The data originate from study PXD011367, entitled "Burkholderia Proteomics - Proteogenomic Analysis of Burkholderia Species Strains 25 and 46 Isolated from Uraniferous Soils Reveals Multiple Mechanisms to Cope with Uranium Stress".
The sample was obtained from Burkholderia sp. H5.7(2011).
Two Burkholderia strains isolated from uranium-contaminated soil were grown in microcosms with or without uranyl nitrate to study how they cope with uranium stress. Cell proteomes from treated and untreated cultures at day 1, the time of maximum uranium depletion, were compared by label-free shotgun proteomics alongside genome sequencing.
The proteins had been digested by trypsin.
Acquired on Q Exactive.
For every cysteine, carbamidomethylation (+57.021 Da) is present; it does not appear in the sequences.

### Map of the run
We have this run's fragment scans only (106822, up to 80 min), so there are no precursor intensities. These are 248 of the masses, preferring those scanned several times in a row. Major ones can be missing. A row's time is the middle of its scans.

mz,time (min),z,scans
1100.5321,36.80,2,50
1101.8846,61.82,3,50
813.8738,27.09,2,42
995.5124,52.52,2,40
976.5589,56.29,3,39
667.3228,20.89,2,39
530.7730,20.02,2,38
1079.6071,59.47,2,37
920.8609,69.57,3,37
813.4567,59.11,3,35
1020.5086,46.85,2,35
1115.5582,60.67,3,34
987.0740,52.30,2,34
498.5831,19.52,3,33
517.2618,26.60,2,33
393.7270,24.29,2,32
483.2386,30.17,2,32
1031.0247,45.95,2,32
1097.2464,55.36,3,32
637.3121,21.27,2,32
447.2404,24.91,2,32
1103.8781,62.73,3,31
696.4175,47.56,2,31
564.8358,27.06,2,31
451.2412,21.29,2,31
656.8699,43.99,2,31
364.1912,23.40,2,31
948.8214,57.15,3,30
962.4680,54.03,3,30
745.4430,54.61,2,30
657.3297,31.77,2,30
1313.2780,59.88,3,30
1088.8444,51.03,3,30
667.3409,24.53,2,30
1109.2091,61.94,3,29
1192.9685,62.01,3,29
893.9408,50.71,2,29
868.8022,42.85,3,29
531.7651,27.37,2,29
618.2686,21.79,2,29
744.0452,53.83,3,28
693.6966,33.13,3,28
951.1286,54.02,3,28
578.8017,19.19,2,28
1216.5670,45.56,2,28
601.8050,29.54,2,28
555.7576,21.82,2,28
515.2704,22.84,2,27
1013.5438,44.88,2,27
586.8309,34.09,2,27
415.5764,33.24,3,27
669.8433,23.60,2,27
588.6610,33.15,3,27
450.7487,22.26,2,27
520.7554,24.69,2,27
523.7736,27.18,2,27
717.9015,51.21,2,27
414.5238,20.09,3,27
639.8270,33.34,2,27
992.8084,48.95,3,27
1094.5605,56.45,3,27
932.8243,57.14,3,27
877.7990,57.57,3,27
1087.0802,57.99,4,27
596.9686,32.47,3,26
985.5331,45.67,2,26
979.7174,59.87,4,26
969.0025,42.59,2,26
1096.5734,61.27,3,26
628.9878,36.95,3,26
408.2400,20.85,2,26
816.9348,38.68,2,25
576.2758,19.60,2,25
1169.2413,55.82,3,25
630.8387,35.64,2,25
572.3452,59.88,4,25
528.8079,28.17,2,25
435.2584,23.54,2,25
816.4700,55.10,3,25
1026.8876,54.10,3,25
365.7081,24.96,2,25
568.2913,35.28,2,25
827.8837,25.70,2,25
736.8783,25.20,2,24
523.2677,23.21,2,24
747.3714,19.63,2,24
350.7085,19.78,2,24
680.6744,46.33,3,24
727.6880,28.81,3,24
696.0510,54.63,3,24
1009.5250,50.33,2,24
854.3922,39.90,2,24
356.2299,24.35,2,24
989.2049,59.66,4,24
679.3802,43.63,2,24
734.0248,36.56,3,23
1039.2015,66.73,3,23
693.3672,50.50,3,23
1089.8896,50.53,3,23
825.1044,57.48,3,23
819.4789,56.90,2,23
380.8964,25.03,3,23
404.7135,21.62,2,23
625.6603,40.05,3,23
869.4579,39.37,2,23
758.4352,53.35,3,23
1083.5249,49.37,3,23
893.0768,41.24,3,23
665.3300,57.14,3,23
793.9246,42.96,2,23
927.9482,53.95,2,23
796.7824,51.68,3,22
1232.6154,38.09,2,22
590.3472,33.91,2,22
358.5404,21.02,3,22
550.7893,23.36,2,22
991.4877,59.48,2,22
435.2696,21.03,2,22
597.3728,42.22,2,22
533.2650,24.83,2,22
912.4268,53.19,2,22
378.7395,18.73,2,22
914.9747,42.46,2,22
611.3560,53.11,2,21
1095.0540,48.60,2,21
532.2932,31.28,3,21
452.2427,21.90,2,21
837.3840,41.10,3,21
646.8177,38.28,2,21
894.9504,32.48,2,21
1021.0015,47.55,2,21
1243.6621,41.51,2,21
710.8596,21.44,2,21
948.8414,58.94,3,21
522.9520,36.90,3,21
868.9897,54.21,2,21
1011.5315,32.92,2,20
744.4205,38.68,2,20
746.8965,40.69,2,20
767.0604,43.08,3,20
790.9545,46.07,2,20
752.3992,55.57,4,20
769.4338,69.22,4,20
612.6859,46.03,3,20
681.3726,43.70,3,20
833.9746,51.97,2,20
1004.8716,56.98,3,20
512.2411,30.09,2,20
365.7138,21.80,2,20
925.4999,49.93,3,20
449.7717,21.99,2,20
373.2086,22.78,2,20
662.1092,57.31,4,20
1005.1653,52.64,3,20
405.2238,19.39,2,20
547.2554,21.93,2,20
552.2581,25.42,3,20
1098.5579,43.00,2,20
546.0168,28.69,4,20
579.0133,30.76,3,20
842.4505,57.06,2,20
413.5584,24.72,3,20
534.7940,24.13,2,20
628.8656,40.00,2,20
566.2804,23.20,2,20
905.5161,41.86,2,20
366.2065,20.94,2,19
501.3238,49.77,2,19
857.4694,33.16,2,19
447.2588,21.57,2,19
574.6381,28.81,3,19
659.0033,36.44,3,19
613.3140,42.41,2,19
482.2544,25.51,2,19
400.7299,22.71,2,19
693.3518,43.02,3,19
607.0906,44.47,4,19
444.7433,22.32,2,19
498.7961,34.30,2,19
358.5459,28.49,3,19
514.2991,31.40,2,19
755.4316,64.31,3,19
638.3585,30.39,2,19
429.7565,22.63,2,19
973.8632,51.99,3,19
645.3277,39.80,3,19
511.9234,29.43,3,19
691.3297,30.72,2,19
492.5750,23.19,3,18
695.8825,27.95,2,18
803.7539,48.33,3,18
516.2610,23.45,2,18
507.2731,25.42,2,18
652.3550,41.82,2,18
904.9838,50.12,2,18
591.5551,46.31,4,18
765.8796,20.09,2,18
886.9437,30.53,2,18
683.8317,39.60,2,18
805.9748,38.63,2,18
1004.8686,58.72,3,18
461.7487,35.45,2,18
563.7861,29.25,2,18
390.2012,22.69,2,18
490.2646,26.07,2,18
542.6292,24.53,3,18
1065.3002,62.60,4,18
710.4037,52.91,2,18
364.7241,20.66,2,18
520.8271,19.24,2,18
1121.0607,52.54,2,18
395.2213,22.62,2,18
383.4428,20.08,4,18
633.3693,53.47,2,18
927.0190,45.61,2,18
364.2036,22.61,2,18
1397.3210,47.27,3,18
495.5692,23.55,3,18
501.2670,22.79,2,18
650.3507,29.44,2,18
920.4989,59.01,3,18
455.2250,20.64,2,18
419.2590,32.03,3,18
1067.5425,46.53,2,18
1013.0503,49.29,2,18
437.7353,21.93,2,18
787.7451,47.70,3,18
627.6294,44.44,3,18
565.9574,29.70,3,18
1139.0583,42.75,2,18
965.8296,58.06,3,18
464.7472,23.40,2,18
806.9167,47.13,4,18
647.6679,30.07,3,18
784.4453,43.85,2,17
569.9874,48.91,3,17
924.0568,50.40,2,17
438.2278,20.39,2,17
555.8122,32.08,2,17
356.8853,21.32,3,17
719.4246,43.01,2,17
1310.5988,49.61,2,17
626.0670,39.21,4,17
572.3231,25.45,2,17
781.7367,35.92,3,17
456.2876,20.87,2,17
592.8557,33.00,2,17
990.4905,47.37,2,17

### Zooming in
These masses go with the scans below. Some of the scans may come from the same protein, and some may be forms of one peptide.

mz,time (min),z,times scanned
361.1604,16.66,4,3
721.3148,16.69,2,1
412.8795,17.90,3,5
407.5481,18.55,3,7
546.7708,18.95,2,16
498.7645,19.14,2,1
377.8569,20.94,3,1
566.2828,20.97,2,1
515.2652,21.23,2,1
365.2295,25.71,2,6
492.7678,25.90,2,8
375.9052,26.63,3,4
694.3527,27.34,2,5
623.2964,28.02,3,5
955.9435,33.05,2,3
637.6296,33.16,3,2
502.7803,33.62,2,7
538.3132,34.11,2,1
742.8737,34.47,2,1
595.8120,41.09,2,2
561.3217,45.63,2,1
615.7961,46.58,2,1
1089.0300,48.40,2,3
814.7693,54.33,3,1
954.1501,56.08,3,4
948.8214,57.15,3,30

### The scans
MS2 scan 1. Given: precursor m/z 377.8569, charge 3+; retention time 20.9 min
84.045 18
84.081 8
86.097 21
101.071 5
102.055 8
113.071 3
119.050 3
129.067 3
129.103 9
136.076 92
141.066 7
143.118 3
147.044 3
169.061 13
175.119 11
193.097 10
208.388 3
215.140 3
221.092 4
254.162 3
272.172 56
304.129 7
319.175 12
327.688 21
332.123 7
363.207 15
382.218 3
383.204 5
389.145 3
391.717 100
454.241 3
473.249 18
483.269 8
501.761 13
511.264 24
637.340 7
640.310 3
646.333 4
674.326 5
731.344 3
Assignment: EGYGAPREPR (confident)
Source protein: RNA-binding protein Hfq (hfq, A0A103ZTS9, Burkholderia cepacia)
What each peak is: 84.05 imm(E-H2O), 101.07 internal-GA-CO, 102.06 a1, 129.07 internal-GA, 136.08 imm(Y), 169.06 b2-H2O, 175.12 y1, 193.10 internal-GY-CO, 221.09 internal-GY, 254.16 y2-H2O, 272.17 y2, 319.18 y5-NH3++, 327.69 y5++, 332.12 b3-H2O, 363.21 y6++, 382.22 internal-GAPR, 383.20 y3-H2O, 389.15 b4-H2O, 391.72 y7++, 454.24 internal-APRE, 473.25 y8++, 501.76 y9++, 637.34 y5-NH3, 731.34 b7

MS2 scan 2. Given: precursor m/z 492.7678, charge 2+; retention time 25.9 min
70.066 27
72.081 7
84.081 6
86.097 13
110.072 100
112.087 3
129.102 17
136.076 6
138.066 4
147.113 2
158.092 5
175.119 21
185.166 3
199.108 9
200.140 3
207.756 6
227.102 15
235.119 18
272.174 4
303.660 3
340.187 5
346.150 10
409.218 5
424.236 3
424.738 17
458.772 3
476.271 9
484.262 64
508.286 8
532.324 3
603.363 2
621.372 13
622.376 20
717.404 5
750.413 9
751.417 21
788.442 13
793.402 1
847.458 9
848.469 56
Assignment: HPEIVAYR (confident)
Source protein: Succinate--CoA ligase [ADP-forming] subunit beta (sucC, A0ABN5CS22, Burkholderia cepacia)
What each peak is: 70.07 imm(P), 72.08 imm(V), 86.10 imm(L/I), 110.07 imm(H), 112.09 imm(R-NH3), 136.08 imm(Y), 158.09 y1-NH3, 175.12 y1, 199.11 internal-PE-CO, 227.10 internal-PE, 235.12 b2, 340.19 internal-PEI, 346.15 b3-H2O, 409.22 y3, 424.24 y7++, 508.29 y4, 621.37 y5, 750.41 y6, 847.46 y7

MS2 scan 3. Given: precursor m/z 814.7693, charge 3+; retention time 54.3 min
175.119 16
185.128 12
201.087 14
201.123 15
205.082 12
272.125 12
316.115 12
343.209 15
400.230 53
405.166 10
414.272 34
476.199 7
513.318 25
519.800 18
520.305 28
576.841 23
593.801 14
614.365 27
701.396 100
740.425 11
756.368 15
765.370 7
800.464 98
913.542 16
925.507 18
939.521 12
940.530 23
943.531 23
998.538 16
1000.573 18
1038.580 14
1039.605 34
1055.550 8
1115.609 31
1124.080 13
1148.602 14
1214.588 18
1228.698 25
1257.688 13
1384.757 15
Assignment: FGQNFLVDHGVIDSIVSTIGPAR (confident)
Source protein: Ribosomal RNA small subunit methyltransferase A (rsmA, A0A0J5XJB0, Burkholderia cepacia)
What each peak is: 175.12 y1, 201.12 internal-SI, 343.21 y3, 400.23 y4, 513.32 y5, 614.37 y6, 701.40 y7, 756.37 b14-H2O++, 765.37 b14++, 800.46 y8, 913.54 y9, 998.54 y19++, 1000.57 y10, 1055.55 y20++, 1115.61 y11, 1214.59 b11, 1228.70 y12, 1384.76 y14

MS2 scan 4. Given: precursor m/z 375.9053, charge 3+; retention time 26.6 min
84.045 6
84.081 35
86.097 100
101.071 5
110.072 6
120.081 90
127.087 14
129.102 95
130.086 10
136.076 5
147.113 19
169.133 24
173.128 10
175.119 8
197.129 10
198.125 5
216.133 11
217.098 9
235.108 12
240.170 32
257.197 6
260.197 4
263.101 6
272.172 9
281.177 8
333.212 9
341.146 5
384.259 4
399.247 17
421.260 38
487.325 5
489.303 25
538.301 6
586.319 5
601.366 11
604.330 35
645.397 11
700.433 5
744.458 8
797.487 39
Assignment: LSKPVNVQLK (confident)
Source protein: Alanine racemase (WJ33_18590, A0A124RD16, Burkholderia ubonensis)
What each peak is: 84.05 imm(Q-NH3), 84.08 imm(K-NH3), 86.10 imm(L/I), 101.07 imm(Q), 129.10 y1-H2O, 130.09 y1-NH3, 147.11 y1, 173.13 a2, 260.20 y2, 399.25 y7++, 487.33 y4, 538.30 internal-PVNVQ, 601.37 y5, 700.43 y6, 797.49 y7

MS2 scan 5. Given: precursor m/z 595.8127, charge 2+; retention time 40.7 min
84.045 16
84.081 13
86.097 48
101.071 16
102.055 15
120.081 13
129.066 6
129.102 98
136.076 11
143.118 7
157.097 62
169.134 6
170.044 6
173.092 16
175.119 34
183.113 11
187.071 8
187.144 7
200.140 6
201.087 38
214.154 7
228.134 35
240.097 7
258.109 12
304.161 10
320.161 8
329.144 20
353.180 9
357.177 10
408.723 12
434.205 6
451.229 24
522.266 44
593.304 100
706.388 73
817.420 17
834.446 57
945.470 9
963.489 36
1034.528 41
Assignment: GVAEQLAAFER (confident)
Source protein: Alanine racemase (WJ33_18590, A0A124RD16, Burkholderia ubonensis)
What each peak is: 84.05 imm(E-H2O), 86.10 imm(L/I), 101.07 imm(Q), 102.06 imm(E), 120.08 imm(F), 129.10 a2, 157.10 b2, 173.09 internal-AE-CO, 175.12 y1, 200.14 a3, 201.09 internal-AE, 228.13 b3, 240.10 internal-EQ-H2O, 258.11 internal-EQ, 304.16 y2, 329.14 internal-AEQ, 357.18 b4, 408.72 y7-H2O++, 434.21 y3-NH3, 451.23 y3, 522.27 y4, 593.30 y5, 706.39 y6, 817.42 y7-NH3, 834.45 y7, 945.47 y8-H2O, 963.49 y8, 1034.53 y9

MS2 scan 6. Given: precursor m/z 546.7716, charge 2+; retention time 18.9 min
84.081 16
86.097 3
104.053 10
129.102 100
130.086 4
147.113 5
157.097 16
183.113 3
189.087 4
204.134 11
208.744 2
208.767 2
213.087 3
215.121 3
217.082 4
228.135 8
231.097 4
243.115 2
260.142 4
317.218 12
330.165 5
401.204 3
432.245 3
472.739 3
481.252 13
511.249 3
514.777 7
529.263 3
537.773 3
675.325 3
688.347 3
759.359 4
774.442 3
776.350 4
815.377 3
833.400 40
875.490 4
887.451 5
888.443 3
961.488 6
Assignment: MKGTNEDLGK (confident)
Source protein: Succinate--CoA ligase [ADP-forming] subunit beta (sucC, A0ABN5CS22, Burkholderia cepacia)
What each peak is: 84.08 imm(K-NH3), 86.10 imm(L/I), 104.05 imm(M), 129.10 y1-H2O, 130.09 y1-NH3, 147.11 y1, 204.13 y2, 243.12 b2-NH3, 260.14 b2, 317.22 y3, 432.25 y4, 472.74 y9-NH3++, 481.25 y9++, 537.77 precursor-H2O++, 675.33 y6, 759.36 y7-NH3, 815.38 y8-H2O, 833.40 y8, 961.49 y9

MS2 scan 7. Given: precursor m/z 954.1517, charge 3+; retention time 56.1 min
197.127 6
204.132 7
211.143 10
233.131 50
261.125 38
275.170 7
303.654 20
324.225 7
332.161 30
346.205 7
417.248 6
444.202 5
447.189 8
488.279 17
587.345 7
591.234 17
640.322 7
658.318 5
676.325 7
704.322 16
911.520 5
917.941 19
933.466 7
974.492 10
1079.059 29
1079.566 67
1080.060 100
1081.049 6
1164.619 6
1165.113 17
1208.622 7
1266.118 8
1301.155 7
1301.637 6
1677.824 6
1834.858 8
Assignment: M(ox)LADSGLPIISADSMEEAAQKVVAAAAGK (probable)
Source protein: Succinate--CoA ligase [ADP-forming] subunit beta (sucC, A0ABN5CS22, Burkholderia cepacia)
What each peak is: 197.13 b2-CH4SO, 204.13 y2, 211.14 internal-LP, 233.13 a2, 261.13 b2, 275.17 y3, 324.23 internal-LPI, 332.16 b3, 346.21 y4, 417.25 y5, 447.19 b4, 488.28 y6, 587.35 y7, 591.23 b6, 640.32 b7-CH4SO, 676.33 a7, 704.32 b7, 1079.06 y22++, 1079.57 y22++ 13C, 1080.06 y22++ 13C2

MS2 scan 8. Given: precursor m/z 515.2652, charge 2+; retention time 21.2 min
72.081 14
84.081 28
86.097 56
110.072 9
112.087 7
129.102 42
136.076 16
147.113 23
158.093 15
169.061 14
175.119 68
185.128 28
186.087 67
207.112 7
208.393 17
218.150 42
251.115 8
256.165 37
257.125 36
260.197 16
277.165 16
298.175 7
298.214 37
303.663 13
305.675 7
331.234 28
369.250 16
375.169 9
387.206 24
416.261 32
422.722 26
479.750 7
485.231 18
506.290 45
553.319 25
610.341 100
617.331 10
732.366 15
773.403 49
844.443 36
Assignment: ANAYGHGLAR (confident)
Source protein: Alanine racemase (WJ33_18590, A0A124RD16, Burkholderia ubonensis)
What each peak is: 86.10 imm(L/I), 110.07 imm(H), 112.09 imm(R-NH3), 136.08 imm(Y), 158.09 a2, 169.06 b2-NH3, 175.12 y1, 185.13 internal-LA, 186.09 b2, 257.13 b3, 277.17 y5++, 305.68 y6++, 387.21 y7++, 416.26 y4, 422.72 y8++, 479.75 y9++, 553.32 y5, 610.34 y6, 773.40 y7, 844.44 y8

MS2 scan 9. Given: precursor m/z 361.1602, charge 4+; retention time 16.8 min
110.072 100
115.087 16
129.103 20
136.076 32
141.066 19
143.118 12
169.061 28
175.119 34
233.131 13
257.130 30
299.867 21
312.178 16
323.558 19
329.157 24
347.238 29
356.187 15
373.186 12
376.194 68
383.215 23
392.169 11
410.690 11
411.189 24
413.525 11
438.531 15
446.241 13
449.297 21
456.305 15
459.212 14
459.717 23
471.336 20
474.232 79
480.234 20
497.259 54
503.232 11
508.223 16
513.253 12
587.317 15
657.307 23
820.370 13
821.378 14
Assignment: EGGGHSPYGSHGGSR (probable)
Source protein: RNA-binding protein Hfq (hfq, A0A103ZTS9, Burkholderia cepacia)
What each peak is: 110.07 imm(H), 136.08 imm(Y), 169.06 b2-H2O, 175.12 y1, 257.13 y5++, 329.16 y7++, 376.19 y4, 410.69 y8++, 459.21 y9++, 513.25 y5, 657.31 y7, 820.37 y8, 821.38 y8 13C

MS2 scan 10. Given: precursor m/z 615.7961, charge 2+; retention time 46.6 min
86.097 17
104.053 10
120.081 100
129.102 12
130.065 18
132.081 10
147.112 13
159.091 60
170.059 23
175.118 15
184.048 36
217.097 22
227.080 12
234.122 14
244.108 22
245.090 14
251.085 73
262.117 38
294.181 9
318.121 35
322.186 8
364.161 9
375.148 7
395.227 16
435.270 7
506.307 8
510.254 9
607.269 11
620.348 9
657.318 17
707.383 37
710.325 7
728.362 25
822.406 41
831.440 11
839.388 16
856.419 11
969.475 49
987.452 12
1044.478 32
Assignment: FNFDSNALFR (confident)
Source protein: Succinate--CoA ligase [ADP-forming] subunit beta (sucC, A0ABN5CS22, Burkholderia cepacia)
What each peak is: 86.10 imm(L/I), 120.08 imm(F), 175.12 y1, 234.12 a2, 244.11 b2-H2O, 245.09 b2-NH3, 262.12 b2, 322.19 y2, 435.27 y3, 506.31 y4, 620.35 y5, 707.38 y6, 822.41 y7, 969.48 y8
Apparently also in the isolation window: WGMQAFDTFK, 2+, precursor 615.78. Ions: 147.11 y1, 294.18 y2, 375.15 b3, 395.23 y3, 510.25 y4, 657.32 y5, 728.36 y6, 856.42 y7, 987.45 y8, 1044.48 y9

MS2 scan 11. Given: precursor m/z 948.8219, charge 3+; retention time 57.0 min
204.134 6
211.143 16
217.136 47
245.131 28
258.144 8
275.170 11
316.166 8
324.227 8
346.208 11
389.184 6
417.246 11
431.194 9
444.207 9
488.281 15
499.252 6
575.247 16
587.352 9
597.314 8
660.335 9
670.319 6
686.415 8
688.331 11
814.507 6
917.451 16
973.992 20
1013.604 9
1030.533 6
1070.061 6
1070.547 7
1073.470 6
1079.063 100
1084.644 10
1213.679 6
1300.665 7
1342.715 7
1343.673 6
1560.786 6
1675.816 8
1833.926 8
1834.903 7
Compared with scan 7, the neutral mass is about 15.99 Da lighter. Recurring here: that scan's y2, y3, y4, y5, y6, y7 and y22++. Moved by the same mass: that scan's b2 to 245.13, b3 to 316.17, b4 to 431.19, b6 to 575.25, b7 to 688.33.
Assignment: MLADSGLPIISADSMEEAAQKVVAAAAGK (confident)
Source protein: Succinate--CoA ligase [ADP-forming] subunit beta (sucC, A0ABN5CS22, Burkholderia cepacia)
What each peak is: 204.13 y2, 211.14 internal-LP, 217.14 a2, 245.13 b2, 258.14 y3-NH3, 275.17 y3, 316.17 b3, 324.23 internal-LPI, 346.21 y4, 417.25 y5, 431.19 b4, 488.28 y6, 575.25 b6, 587.35 y7, 660.34 a7, 670.32 b7-H2O, 686.42 y8, 688.33 b7, 814.51 y9, 917.45 y19++, 973.99 y20++, 1013.60 y11, 1030.53 y21++, 1070.06 y22-H2O++, 1070.55 y22-NH3++, 1079.06 y22++, 1084.64 y12, 1213.68 y13, 1300.67 y27++, 1342.72 y14, 1560.79 y16, 1675.82 y17

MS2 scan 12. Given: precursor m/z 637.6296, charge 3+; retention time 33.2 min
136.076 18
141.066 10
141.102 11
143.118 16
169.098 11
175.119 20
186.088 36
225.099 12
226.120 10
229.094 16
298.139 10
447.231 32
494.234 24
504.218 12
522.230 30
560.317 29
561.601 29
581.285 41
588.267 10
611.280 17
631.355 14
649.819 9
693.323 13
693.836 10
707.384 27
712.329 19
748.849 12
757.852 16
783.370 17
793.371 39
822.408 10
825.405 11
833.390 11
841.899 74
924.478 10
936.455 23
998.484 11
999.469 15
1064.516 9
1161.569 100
Assignment: (carb)-ANPAESHPQNDFINSAR (probable)
Source protein: RNA-binding protein Hfq (hfq, A0A103ZTS9, Burkholderia cepacia)
What each peak is: 141.10 internal-PA-CO, 169.10 internal-PA, 175.12 y1, 225.10 internal-SH, 226.12 internal-PQ, 229.09 b2, 298.14 internal-PAE, 447.23 y4, 522.23 internal-PAESH, 560.32 y5, 561.60 y15+++, 581.29 y10++, 649.82 y11++, 693.32 y12++, 707.38 y6, 748.85 y13-H2O++, 757.85 y13++, 793.37 y14++, 822.41 y7, 833.39 y15-NH3++, 841.90 y15++, 936.46 y8, 1064.52 y9, 1161.57 y10

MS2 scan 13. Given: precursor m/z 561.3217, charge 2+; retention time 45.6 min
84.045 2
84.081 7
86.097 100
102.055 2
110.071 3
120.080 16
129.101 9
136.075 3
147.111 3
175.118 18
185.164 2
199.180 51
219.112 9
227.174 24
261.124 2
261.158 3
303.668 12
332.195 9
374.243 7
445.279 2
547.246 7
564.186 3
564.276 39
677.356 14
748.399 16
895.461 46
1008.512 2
Assignment: IIFAIPYER (confident)
Source protein: Glycerol-3-phosphate dehydrogenase (WJ53_20240, A0AB73FRJ0, Burkholderia ubonensis)
What each peak is: 84.05 imm(E-H2O), 86.10 imm(L/I), 102.06 imm(E), 120.08 imm(F), 136.08 imm(Y), 175.12 y1, 199.18 a2, 219.11 internal-FA, 227.17 b2, 261.12 internal-PY, 261.16 internal-IF, 332.20 internal-IFA, 374.24 b3, 445.28 b4, 547.25 y4-NH3, 564.28 y4, 677.36 y5, 748.40 y6, 895.46 y7

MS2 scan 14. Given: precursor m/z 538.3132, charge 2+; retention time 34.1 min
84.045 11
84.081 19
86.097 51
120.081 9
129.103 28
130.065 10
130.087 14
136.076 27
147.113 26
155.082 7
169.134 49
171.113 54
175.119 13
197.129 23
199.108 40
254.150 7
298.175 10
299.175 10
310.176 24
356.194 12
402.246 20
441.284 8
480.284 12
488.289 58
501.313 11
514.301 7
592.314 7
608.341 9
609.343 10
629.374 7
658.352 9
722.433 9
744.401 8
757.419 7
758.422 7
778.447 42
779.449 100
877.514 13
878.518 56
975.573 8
Assignment: TPVGLQGIYK (confident)
Source protein: RNA-binding protein Hfq (hfq, A0A103ZTS9, Burkholderia cepacia)
What each peak is: 84.05 imm(Q-NH3), 84.08 imm(K-NH3), 86.10 imm(L/I), 129.10 y1-H2O, 130.09 y1-NH3, 136.08 imm(Y), 147.11 y1, 171.11 a2, 199.11 b2, 254.15 internal-PVG, 298.18 b3, 310.18 y2, 356.19 internal-GLQG, 480.28 y4, 608.34 y5, 778.45 y7, 877.51 y8

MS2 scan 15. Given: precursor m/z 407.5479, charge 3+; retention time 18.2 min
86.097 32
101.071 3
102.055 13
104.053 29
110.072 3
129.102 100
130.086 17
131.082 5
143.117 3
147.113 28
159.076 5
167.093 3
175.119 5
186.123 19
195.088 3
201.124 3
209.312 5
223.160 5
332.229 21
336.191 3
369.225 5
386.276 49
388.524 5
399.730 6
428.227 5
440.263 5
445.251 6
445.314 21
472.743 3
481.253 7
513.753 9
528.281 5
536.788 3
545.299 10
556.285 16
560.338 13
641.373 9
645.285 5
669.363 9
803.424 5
Against scan 6, this peptide measures about 128.09 Da heavier. Shared peaks include that scan's y1. Shifted by that mass, divided by the ion's charge: that scan's y2 to 332.23 (y3 here), y3 to 445.31 (y4 here), y4 to 560.34 (y5 here), y6 to 803.42 (y7 here), y9++ to 545.30 (y10++ here).
Assignment: MKGTNEDLGKK (confident)
Source protein: Succinate--CoA ligase [ADP-forming] subunit beta (sucC, A0ABN5CS22, Burkholderia cepacia)
What each peak is: 86.10 imm(L/I), 102.06 imm(E), 104.05 imm(M), 129.10 y1-H2O, 130.09 y1-NH3, 147.11 y1, 223.16 y4++, 332.23 y3, 336.19 y6-H2O++, 445.31 y4, 472.74 y9-NH3++, 481.25 y9++, 536.79 y10-NH3++, 545.30 y10++, 560.34 y5, 803.42 y7

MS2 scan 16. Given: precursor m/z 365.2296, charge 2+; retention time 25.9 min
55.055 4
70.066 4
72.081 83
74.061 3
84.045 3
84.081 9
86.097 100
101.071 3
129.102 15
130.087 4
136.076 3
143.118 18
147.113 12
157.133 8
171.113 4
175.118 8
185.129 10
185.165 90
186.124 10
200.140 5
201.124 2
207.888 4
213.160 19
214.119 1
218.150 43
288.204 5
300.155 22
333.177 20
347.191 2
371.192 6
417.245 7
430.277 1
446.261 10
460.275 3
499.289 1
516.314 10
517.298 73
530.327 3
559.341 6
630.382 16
Assignment: VIALDAK (probable)
Source protein: Succinate--CoA ligase [ADP-forming] subunit beta (sucC, A0ABN5CS22, Burkholderia cepacia)
What each peak is: 72.08 imm(V), 84.08 imm(K-NH3), 86.10 imm(L/I), 129.10 y1-H2O, 130.09 y1-NH3, 147.11 y1, 157.13 internal-IA-CO, 185.13 internal-IA, 185.17 a2, 200.14 y2-H2O, 201.12 y2-NH3, 213.16 b2, 218.15 y2, 300.16 internal-ALD, 333.18 y3, 371.19 internal-ALDA, 446.26 y4, 499.29 y5-H2O, 517.30 y5, 630.38 y6

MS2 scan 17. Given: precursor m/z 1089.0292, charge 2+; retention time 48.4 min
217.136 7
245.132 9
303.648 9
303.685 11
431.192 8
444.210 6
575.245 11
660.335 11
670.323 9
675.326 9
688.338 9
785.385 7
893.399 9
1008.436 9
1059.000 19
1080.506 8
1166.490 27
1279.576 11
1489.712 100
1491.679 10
Relative to scan 11, this peptide measures about 667.40 Da lighter. The peaks in common include scan 11's b2, b4, b6 and b7. Moved by the same mass: scan 11's y14 to 675.33 (y6 here), y16 to 893.40 (y8 here), y17 to 1008.44 (y9 here).
Assignment: MLADSGLPIISADSMEEAAQK (confident)
Source protein: Succinate--CoA ligase [ADP-forming] subunit beta (sucC, A0ABN5CS22, Burkholderia cepacia)
What each peak is: 217.14 a2, 245.13 b2, 431.19 b4, 575.25 b6, 660.34 a7, 670.32 b7-H2O, 675.33 y6, 688.34 b7, 785.39 b8, 893.40 y8, 1008.44 y9, 1080.51 precursor-NH3++, 1166.49 y11, 1279.58 y12, 1489.71 y14

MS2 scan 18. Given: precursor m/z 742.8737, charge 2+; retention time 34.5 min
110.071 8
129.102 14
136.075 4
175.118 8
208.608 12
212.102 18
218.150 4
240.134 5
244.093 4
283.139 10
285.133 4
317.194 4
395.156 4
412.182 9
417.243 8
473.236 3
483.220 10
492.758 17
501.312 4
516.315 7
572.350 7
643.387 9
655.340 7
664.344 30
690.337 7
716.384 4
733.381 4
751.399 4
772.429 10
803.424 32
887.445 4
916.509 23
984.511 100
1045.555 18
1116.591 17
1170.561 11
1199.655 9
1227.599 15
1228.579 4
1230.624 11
Assignment: GSLGGEPDEAAALAAR (confident)
Source protein: Methyl-accepting chemotaxis sensory transducer (tsr_2, A0AAE8NHE7, Burkholderia cepacia)
What each peak is: 175.12 y1, 240.13 b3-H2O, 244.09 internal-GGE, 317.19 y3, 483.22 b6-H2O, 492.76 y10++, 501.31 y5, 572.35 y6, 643.39 y7, 772.43 y8, 887.45 y9, 984.51 y10, 1170.56 y12, 1227.60 y13

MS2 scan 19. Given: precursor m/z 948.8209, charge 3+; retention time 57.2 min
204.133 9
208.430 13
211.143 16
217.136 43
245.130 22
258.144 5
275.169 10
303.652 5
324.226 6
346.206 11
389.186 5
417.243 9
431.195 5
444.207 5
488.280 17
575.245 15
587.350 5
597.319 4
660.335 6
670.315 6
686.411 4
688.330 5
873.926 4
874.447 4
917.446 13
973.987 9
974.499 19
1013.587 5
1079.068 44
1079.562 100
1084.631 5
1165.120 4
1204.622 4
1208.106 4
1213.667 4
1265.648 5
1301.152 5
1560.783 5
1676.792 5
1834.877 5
Same precursor as scan 11 and at about the same time. Recurring here: scan 11's y7, y8, y12, y13, y16, y19++, y20++ and y22++.
Assignment: MLADSGLPIISADSMEEAAQKVVAAAAGK (confident)
Source protein: Succinate--CoA ligase [ADP-forming] subunit beta (sucC, A0ABN5CS22, Burkholderia cepacia)
What each peak is: 204.13 y2, 211.14 internal-LP, 217.14 a2, 245.13 b2, 258.14 y3-NH3, 275.17 y3, 324.23 internal-LPI, 346.21 y4, 417.24 y5, 431.20 b4, 488.28 y6, 575.25 b6, 587.35 y7, 597.32 internal-PIISAD, 660.34 a7, 670.32 b7-H2O, 686.41 y8, 688.33 b7, 873.93 y18++, 917.45 y19++, 973.99 y20++, 1079.07 y22++, 1079.56 y22++ 13C, 1084.63 y12, 1213.67 y13, 1560.78 y16

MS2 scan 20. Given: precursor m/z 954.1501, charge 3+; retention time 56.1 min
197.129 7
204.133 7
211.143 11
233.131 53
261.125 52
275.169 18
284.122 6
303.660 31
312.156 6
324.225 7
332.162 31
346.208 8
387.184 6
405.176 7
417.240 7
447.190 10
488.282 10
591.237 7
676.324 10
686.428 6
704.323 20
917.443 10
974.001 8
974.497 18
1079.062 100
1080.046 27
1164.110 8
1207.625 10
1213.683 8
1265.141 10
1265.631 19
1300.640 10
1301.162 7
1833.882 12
Same precursor as scan 7 and at about the same time. The peaks in common include scan 7's b6, b7, y2, y3, y4, y5, y6 and y22++.
Assignment: M(ox)LADSGLPIISADSMEEAAQKVVAAAAGK (confident)
Source protein: Succinate--CoA ligase [ADP-forming] subunit beta (sucC, A0ABN5CS22, Burkholderia cepacia)
What each peak is: 197.13 b2-CH4SO, 204.13 y2, 211.14 internal-LP, 233.13 a2, 261.13 b2, 275.17 y3, 324.23 internal-LPI, 332.16 b3, 346.21 y4, 387.18 internal-LADS, 417.24 y5, 447.19 b4, 488.28 y6, 591.24 b6, 686.43 y8, 704.32 b7, 917.44 y19++, 974.00 y20++, 974.50 y20++ 13C, 1079.06 y22++, 1164.11 y24++, 1207.63 y25++, 1213.68 y13, 1265.14 y26++, 1300.64 b13, 1833.88 y19

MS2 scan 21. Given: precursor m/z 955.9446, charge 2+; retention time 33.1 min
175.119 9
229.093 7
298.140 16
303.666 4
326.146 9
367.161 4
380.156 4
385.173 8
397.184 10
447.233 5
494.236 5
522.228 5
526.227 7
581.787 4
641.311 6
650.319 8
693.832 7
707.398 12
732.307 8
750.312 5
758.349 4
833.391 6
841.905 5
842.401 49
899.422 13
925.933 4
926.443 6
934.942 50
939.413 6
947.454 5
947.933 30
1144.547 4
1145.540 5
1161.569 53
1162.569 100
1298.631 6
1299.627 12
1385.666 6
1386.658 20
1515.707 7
Same neutral mass as scan 12, in a different charge state and at about the same time. Shared peaks include scan 12's b2, y1, y4, y10 and y15++.
Assignment: (carb)-ANPAESHPQNDFINSAR (likely)
Source protein: RNA-binding protein Hfq (hfq, A0A103ZTS9, Burkholderia cepacia), if the peptide is right
What each peak is: 175.12 y1, 229.09 b2, 298.14 internal-PAE, 326.15 b3, 380.16 b4-NH3, 385.17 internal-PAES, 397.18 b4, 447.23 y4, 526.23 b5, 641.31 y11-NH3++, 732.31 b7-H2O, 750.31 b7, 833.39 y15-NH3++, 841.91 y15++, 1144.55 y10-NH3, 1161.57 y10, 1298.63 y11, 1385.67 y12

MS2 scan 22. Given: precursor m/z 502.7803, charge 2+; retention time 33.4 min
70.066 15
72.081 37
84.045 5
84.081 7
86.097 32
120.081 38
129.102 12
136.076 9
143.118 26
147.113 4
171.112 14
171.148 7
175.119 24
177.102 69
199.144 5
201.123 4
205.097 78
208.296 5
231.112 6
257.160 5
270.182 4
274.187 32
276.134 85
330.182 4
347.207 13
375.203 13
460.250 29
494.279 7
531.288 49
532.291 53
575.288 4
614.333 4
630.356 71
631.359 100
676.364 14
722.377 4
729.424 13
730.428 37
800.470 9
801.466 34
Assignment: GFAVVAGEVR (confident)
Source protein: Methyl-accepting chemotaxis sensory transducer (tsr_2, A0AAE8NHE7, Burkholderia cepacia)
What each peak is: 72.08 imm(V), 84.05 imm(E-H2O), 120.08 imm(F), 143.12 internal-AV-CO, 171.11 internal-AV, 171.15 internal-VV-CO, 175.12 y1, 177.10 a2, 199.14 internal-VV, 205.10 b2, 257.16 y2-NH3, 270.18 internal-AVV, 274.19 y2, 276.13 b3, 347.21 a4, 375.20 b4, 460.25 y4, 531.29 y5, 630.36 y6, 729.42 y7

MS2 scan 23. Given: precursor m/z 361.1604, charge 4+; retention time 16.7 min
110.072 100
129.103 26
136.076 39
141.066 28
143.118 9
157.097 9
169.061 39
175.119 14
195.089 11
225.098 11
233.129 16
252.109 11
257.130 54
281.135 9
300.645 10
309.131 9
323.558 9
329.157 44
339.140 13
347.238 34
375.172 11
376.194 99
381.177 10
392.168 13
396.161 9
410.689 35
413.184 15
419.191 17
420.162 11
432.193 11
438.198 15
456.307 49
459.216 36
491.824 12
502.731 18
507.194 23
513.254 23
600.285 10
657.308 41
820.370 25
Same precursor as scan 9 and at about the same time. Shared peaks include scan 9's y4, y5, y5++, y7, y7++, y8, y8++ and y9++.
Assignment: EGGGHSPYGSHGGSR (confident)
Source protein: RNA-binding protein Hfq (hfq, A0A103ZTS9, Burkholderia cepacia)
What each peak is: 110.07 imm(H), 136.08 imm(Y), 169.06 b2-H2O, 175.12 y1, 195.09 internal-GH, 225.10 internal-HS, 252.11 internal-GGH, 257.13 y5++, 300.65 y6++, 309.13 internal-GGGH, 329.16 y7++, 339.14 internal-GGHS, 376.19 y4, 381.18 y11+++, 410.69 y8++, 419.19 y13+++, 420.16 b5-H2O, 438.20 y14+++, 459.22 y9++, 502.73 y10++, 507.19 b6-H2O, 513.25 y5, 600.29 y6, 657.31 y7, 820.37 y8

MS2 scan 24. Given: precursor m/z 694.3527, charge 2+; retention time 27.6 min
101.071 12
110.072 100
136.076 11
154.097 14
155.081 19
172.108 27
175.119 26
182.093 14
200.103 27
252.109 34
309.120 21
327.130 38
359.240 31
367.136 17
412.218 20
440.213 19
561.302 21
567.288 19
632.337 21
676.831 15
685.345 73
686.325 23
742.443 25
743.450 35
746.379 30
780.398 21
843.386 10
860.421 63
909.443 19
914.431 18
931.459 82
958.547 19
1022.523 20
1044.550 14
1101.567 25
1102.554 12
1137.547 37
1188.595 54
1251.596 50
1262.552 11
Assignment: QASGLANNASDIAR (confident)
Source protein: a variant or close relative of Methyl-accepting chemotaxis sensory transducer (tsr_2, A0AAE8NHE7, Burkholderia cepacia)
What each peak is: 101.07 a1, 172.11 a2, 175.12 y1, 182.09 b2-H2O, 200.10 b2, 327.13 b4-NH3, 359.24 y3, 440.21 b5-NH3, 561.30 y5, 632.34 y6, 685.35 precursor-H2O++, 746.38 y7, 860.42 y8, 914.43 b10, 931.46 y9, 1044.55 y10, 1101.57 y11, 1188.60 y12

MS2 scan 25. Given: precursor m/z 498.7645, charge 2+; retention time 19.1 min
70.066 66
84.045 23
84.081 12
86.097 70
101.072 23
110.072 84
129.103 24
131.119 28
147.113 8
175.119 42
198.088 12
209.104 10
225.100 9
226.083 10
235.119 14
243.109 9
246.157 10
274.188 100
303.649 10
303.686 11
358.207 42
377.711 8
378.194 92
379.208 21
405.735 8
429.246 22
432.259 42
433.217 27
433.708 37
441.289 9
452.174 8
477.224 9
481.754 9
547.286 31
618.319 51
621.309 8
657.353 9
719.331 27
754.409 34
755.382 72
Assignment: LQHADGSIR (confident)
Source protein: a variant or close relative of Glycerol-3-phosphate dehydrogenase (WJ53_20240, A0AB73FRJ0, Burkholderia ubonensis)
What each peak is: 84.05 imm(Q-NH3), 86.10 imm(L/I), 101.07 imm(Q), 110.07 imm(H), 175.12 y1, 209.10 internal-HA, 358.21 y3-NH3, 378.19 y7++, 379.21 b3, 432.26 y4, 433.22 b4-NH3, 433.71 y8-NH3++, 547.29 y5, 618.32 y6, 755.38 y7

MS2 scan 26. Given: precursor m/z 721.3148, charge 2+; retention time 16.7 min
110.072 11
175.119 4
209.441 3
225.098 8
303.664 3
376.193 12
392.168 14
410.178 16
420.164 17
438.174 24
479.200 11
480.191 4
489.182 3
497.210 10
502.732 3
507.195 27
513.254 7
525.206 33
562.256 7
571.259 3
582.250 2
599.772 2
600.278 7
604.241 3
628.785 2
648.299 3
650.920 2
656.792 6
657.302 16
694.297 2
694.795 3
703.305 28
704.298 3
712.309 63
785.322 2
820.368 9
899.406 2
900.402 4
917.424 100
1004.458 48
Same neutral mass as scan 23, in a different charge state and at about the same time. The peaks in common include scan 23's y1, y4, y5, y6, y7, y8 and y10++.
Assignment: EGGGHSPYGSHGGSR (confident)
Source protein: RNA-binding protein Hfq (hfq, A0A103ZTS9, Burkholderia cepacia)
What each peak is: 110.07 imm(H), 175.12 y1, 225.10 internal-HS, 376.19 y4, 410.18 a5, 420.16 b5-H2O, 438.17 b5, 497.21 a6, 502.73 y10++, 507.20 b6-H2O, 513.25 y5, 525.21 b6, 562.26 y11-H2O++, 571.26 y11++, 599.77 y12++, 600.28 y6, 604.24 b7-H2O, 656.79 y14++, 657.30 y7, 712.31 precursor-H2O++, 785.32 b8, 820.37 y8, 899.41 y9-H2O, 900.40 y9-NH3, 917.42 y9, 1004.46 y10

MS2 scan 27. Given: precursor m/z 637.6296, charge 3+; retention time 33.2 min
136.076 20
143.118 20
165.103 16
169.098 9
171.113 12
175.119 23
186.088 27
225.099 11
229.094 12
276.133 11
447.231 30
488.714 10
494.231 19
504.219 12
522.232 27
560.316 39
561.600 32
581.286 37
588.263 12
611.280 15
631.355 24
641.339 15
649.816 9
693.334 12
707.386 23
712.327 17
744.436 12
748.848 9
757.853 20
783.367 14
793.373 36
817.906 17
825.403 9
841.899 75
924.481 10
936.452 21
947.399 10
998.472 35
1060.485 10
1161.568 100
The same precursor as scan 12 and at about the same time. Shared peaks include scan 12's y10, y10++, y11++, y12++, y13++, y14++, y15++ and y15+++.
Assignment: (carb)-ANPAESHPQNDFINSAR (probable)
Source protein: RNA-binding protein Hfq (hfq, A0A103ZTS9, Burkholderia cepacia)
What each peak is: 169.10 internal-PA, 175.12 y1, 225.10 internal-SH, 229.09 b2, 447.23 y4, 522.23 internal-PAESH, 560.32 y5, 561.60 y15+++, 581.29 y10++, 649.82 y11++, 693.33 y12++, 707.39 y6, 748.85 y13-H2O++, 757.85 y13++, 793.37 y14++, 841.90 y15++, 936.45 y8, 1161.57 y10

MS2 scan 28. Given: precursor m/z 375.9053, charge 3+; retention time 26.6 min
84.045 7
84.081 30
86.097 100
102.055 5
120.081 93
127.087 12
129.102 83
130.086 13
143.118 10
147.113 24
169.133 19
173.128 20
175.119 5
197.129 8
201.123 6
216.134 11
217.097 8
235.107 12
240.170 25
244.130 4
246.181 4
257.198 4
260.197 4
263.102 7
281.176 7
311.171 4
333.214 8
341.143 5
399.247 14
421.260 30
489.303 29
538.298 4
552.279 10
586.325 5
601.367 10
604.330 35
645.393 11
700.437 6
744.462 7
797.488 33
The same precursor as scan 4 and at about the same time. The peaks in common include scan 4's y1, y2, y5, y6, y7 and y7++.
Assignment: LSKPVNVQLK (confident)
Source protein: Alanine racemase (WJ33_18590, A0A124RD16, Burkholderia ubonensis)
What each peak is: 84.05 imm(Q-NH3), 84.08 imm(K-NH3), 86.10 imm(L/I), 129.10 y1-H2O, 130.09 y1-NH3, 147.11 y1, 173.13 a2, 201.12 b2, 260.20 y2, 311.17 internal-PVN, 399.25 y7++, 538.30 internal-PVNVQ, 601.37 y5, 700.44 y6, 797.49 y7

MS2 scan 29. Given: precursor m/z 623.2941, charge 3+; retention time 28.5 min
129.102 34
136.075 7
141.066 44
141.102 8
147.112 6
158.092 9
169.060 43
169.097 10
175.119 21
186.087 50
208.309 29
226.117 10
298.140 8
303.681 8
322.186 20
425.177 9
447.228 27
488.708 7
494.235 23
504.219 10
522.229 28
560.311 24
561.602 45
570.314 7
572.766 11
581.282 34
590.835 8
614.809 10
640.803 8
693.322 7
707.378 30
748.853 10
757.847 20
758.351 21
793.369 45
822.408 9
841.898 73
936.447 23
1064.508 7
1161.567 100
Compared with scan 12, the neutral mass is about 43.01 Da lighter. Shared peaks include scan 12's y9, y10, y10++, y12++, y13++, y14++, y15++ and y15+++. Shifted by that mass: that scan's b2 to 186.09.
Assignment: ANPAESHPQNDFINSAR (confident)
Source protein: RNA-binding protein Hfq (hfq, A0A103ZTS9, Burkholderia cepacia)
What each peak is: 141.10 internal-PA-CO, 158.09 a2, 169.06 b2-NH3, 169.10 internal-PA, 175.12 y1, 186.09 b2, 226.12 internal-PQ, 298.14 internal-PAE, 425.18 internal-AESH, 447.23 y4, 522.23 internal-PAESH, 560.31 y5, 561.60 y15+++, 572.77 y10-NH3++, 581.28 y10++, 640.80 y11-H2O++, 693.32 y12++, 707.38 y6, 748.85 y13-H2O++, 757.85 y13++, 758.35 y13++ 13C, 793.37 y14++, 822.41 y7, 841.90 y15++, 936.45 y8, 1064.51 y9, 1161.57 y10

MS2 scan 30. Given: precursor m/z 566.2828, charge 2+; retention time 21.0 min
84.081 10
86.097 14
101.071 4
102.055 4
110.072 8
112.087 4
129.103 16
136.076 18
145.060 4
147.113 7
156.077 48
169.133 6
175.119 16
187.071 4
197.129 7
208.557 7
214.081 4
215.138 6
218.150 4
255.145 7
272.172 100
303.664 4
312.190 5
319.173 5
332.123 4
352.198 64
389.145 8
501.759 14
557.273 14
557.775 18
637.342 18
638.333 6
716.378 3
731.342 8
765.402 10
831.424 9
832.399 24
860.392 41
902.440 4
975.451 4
Same neutral mass as scan 1, at another charge and at about the same time. The peaks in common include scan 1's b7, y1, y2 and y9++.
Assignment: EGYGAPREPR (confident)
Source protein: RNA-binding protein Hfq (hfq, A0A103ZTS9, Burkholderia cepacia)
What each peak is: 102.06 a1, 112.09 imm(R-NH3), 136.08 imm(Y), 175.12 y1, 187.07 b2, 255.15 y2-NH3, 272.17 y2, 319.17 y5-NH3++, 332.12 b3-H2O, 389.15 b4-H2O, 501.76 y9++, 557.27 precursor-H2O++, 557.78 precursor-H2O++ 13C, 637.34 y5-NH3, 731.34 b7, 765.40 y7-NH3, 832.40 a8, 860.39 b8

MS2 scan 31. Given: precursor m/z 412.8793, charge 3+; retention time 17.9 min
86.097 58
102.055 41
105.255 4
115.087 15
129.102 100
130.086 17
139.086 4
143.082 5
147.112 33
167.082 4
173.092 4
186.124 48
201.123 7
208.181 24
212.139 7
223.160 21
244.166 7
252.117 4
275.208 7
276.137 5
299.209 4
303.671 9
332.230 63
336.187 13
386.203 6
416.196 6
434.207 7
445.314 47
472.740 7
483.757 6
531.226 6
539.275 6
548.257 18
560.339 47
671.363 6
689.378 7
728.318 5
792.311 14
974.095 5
Relative to scan 15, this peptide measures about 15.99 Da heavier. The peaks in common include that scan's y1, y3, y4, y4++ and y5.
Assignment: M(ox)KGTNEDLGKK (confident)
Source protein: Succinate--CoA ligase [ADP-forming] subunit beta (sucC, A0ABN5CS22, Burkholderia cepacia)
What each peak is: 86.10 imm(L/I), 102.06 imm(E), 129.10 y1-H2O, 130.09 y1-NH3, 147.11 y1, 167.08 b3++, 186.12 internal-KG, 212.14 b2-CH4SO, 223.16 y4++, 275.21 y2, 276.14 b2, 299.21 internal-LGK, 332.23 y3, 336.19 y6-H2O++, 416.20 b4-H2O, 434.21 b4, 445.31 y4, 472.74 y9-NH3++, 531.23 b5-NH3, 548.26 b5, 560.34 y5, 671.36 y6-H2O, 689.38 y6, 728.32 b7-CH4SO, 792.31 b7

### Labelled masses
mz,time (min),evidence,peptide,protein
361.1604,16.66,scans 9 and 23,EGGGHSPYGSHGGSR,hfq
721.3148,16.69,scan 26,EGGGHSPYGSHGGSR,hfq
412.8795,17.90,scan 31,M(ox)KGTNEDLGKK,sucC
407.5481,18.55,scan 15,MKGTNEDLGKK,sucC
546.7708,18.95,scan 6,MKGTNEDLGK,sucC
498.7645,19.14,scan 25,LQHADGSIR,a variant or close relative of Glycerol-3-phosphate dehydrogenase (A0AB73FRJ0)
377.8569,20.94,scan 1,EGYGAPREPR,hfq
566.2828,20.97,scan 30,EGYGAPREPR,hfq
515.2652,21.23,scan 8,ANAYGHGLAR,Alanine racemase (A0A124RD16)
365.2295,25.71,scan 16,VIALDAK,sucC
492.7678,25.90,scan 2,HPEIVAYR,sucC
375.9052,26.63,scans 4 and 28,LSKPVNVQLK,Alanine racemase (A0A124RD16)
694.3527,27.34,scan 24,QASGLANNASDIAR,a variant or close relative of Methyl-accepting chemotaxis sensory transducer (A0AAE8NHE7)
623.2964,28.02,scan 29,ANPAESHPQNDFINSAR,hfq
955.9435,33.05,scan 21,(carb)-ANPAESHPQNDFINSAR (uncertain),"hfq, if the peptide is right"
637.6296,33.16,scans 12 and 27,(carb)-ANPAESHPQNDFINSAR,hfq
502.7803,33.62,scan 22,GFAVVAGEVR,Methyl-accepting chemotaxis sensory transducer (A0AAE8NHE7)
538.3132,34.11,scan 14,TPVGLQGIYK,hfq
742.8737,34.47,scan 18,GSLGGEPDEAAALAAR,Methyl-accepting chemotaxis sensory transducer (A0AAE8NHE7)
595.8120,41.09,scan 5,GVAEQLAAFER,Alanine racemase (A0A124RD16)
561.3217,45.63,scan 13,IIFAIPYER,Glycerol-3-phosphate dehydrogenase (A0AB73FRJ0)
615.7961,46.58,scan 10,FNFDSNALFR,sucC
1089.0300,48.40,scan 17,MLADSGLPIISADSMEEAAQK,sucC
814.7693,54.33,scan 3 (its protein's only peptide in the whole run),FGQNFLVDHGVIDSIVSTIGPAR,rsmA (rests on one peptide)
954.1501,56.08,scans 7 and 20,M(ox)LADSGLPIISADSMEEAAQKVVAAAAGK,sucC
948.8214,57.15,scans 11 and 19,MLADSGLPIISADSMEEAAQKVVAAAAGK,sucC

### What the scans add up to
- Scans 1, 9, 12, 14, 23, 26, 27, 29 and 30: 4 peptides of RNA-binding protein Hfq (hfq, A0A103ZTS9, Burkholderia cepacia). These scans cover residues 2-18, 50-59, 93-107 and 140-149 of its 193 residues. Scan 21 may belong here too.
- Scans 2, 6, 7, 10, 11, 15, 16, 17, 19, 20 and 31: 7 peptides of Succinate--CoA ligase [ADP-forming] subunit beta (sucC, A0ABN5CS22, Burkholderia cepacia). These scans cover residues 209-233 and 349-388 of its 388 residues.
- Scans 4, 5, 8 and 28: 3 peptides of Alanine racemase (WJ33_18590, A0A124RD16, Burkholderia ubonensis). These scans cover residues 36-45, 114-123 and 168-178 of its 356 residues.
- Scans 13 and 25: 2 peptides of Glycerol-3-phosphate dehydrogenase (WJ53_20240, A0AB73FRJ0, Burkholderia ubonensis) or of its close relatives.
- Scans 18, 22 and 24: 3 peptides of Methyl-accepting chemotaxis sensory transducer (tsr_2, A0AAE8NHE7, Burkholderia cepacia) or of its close relatives.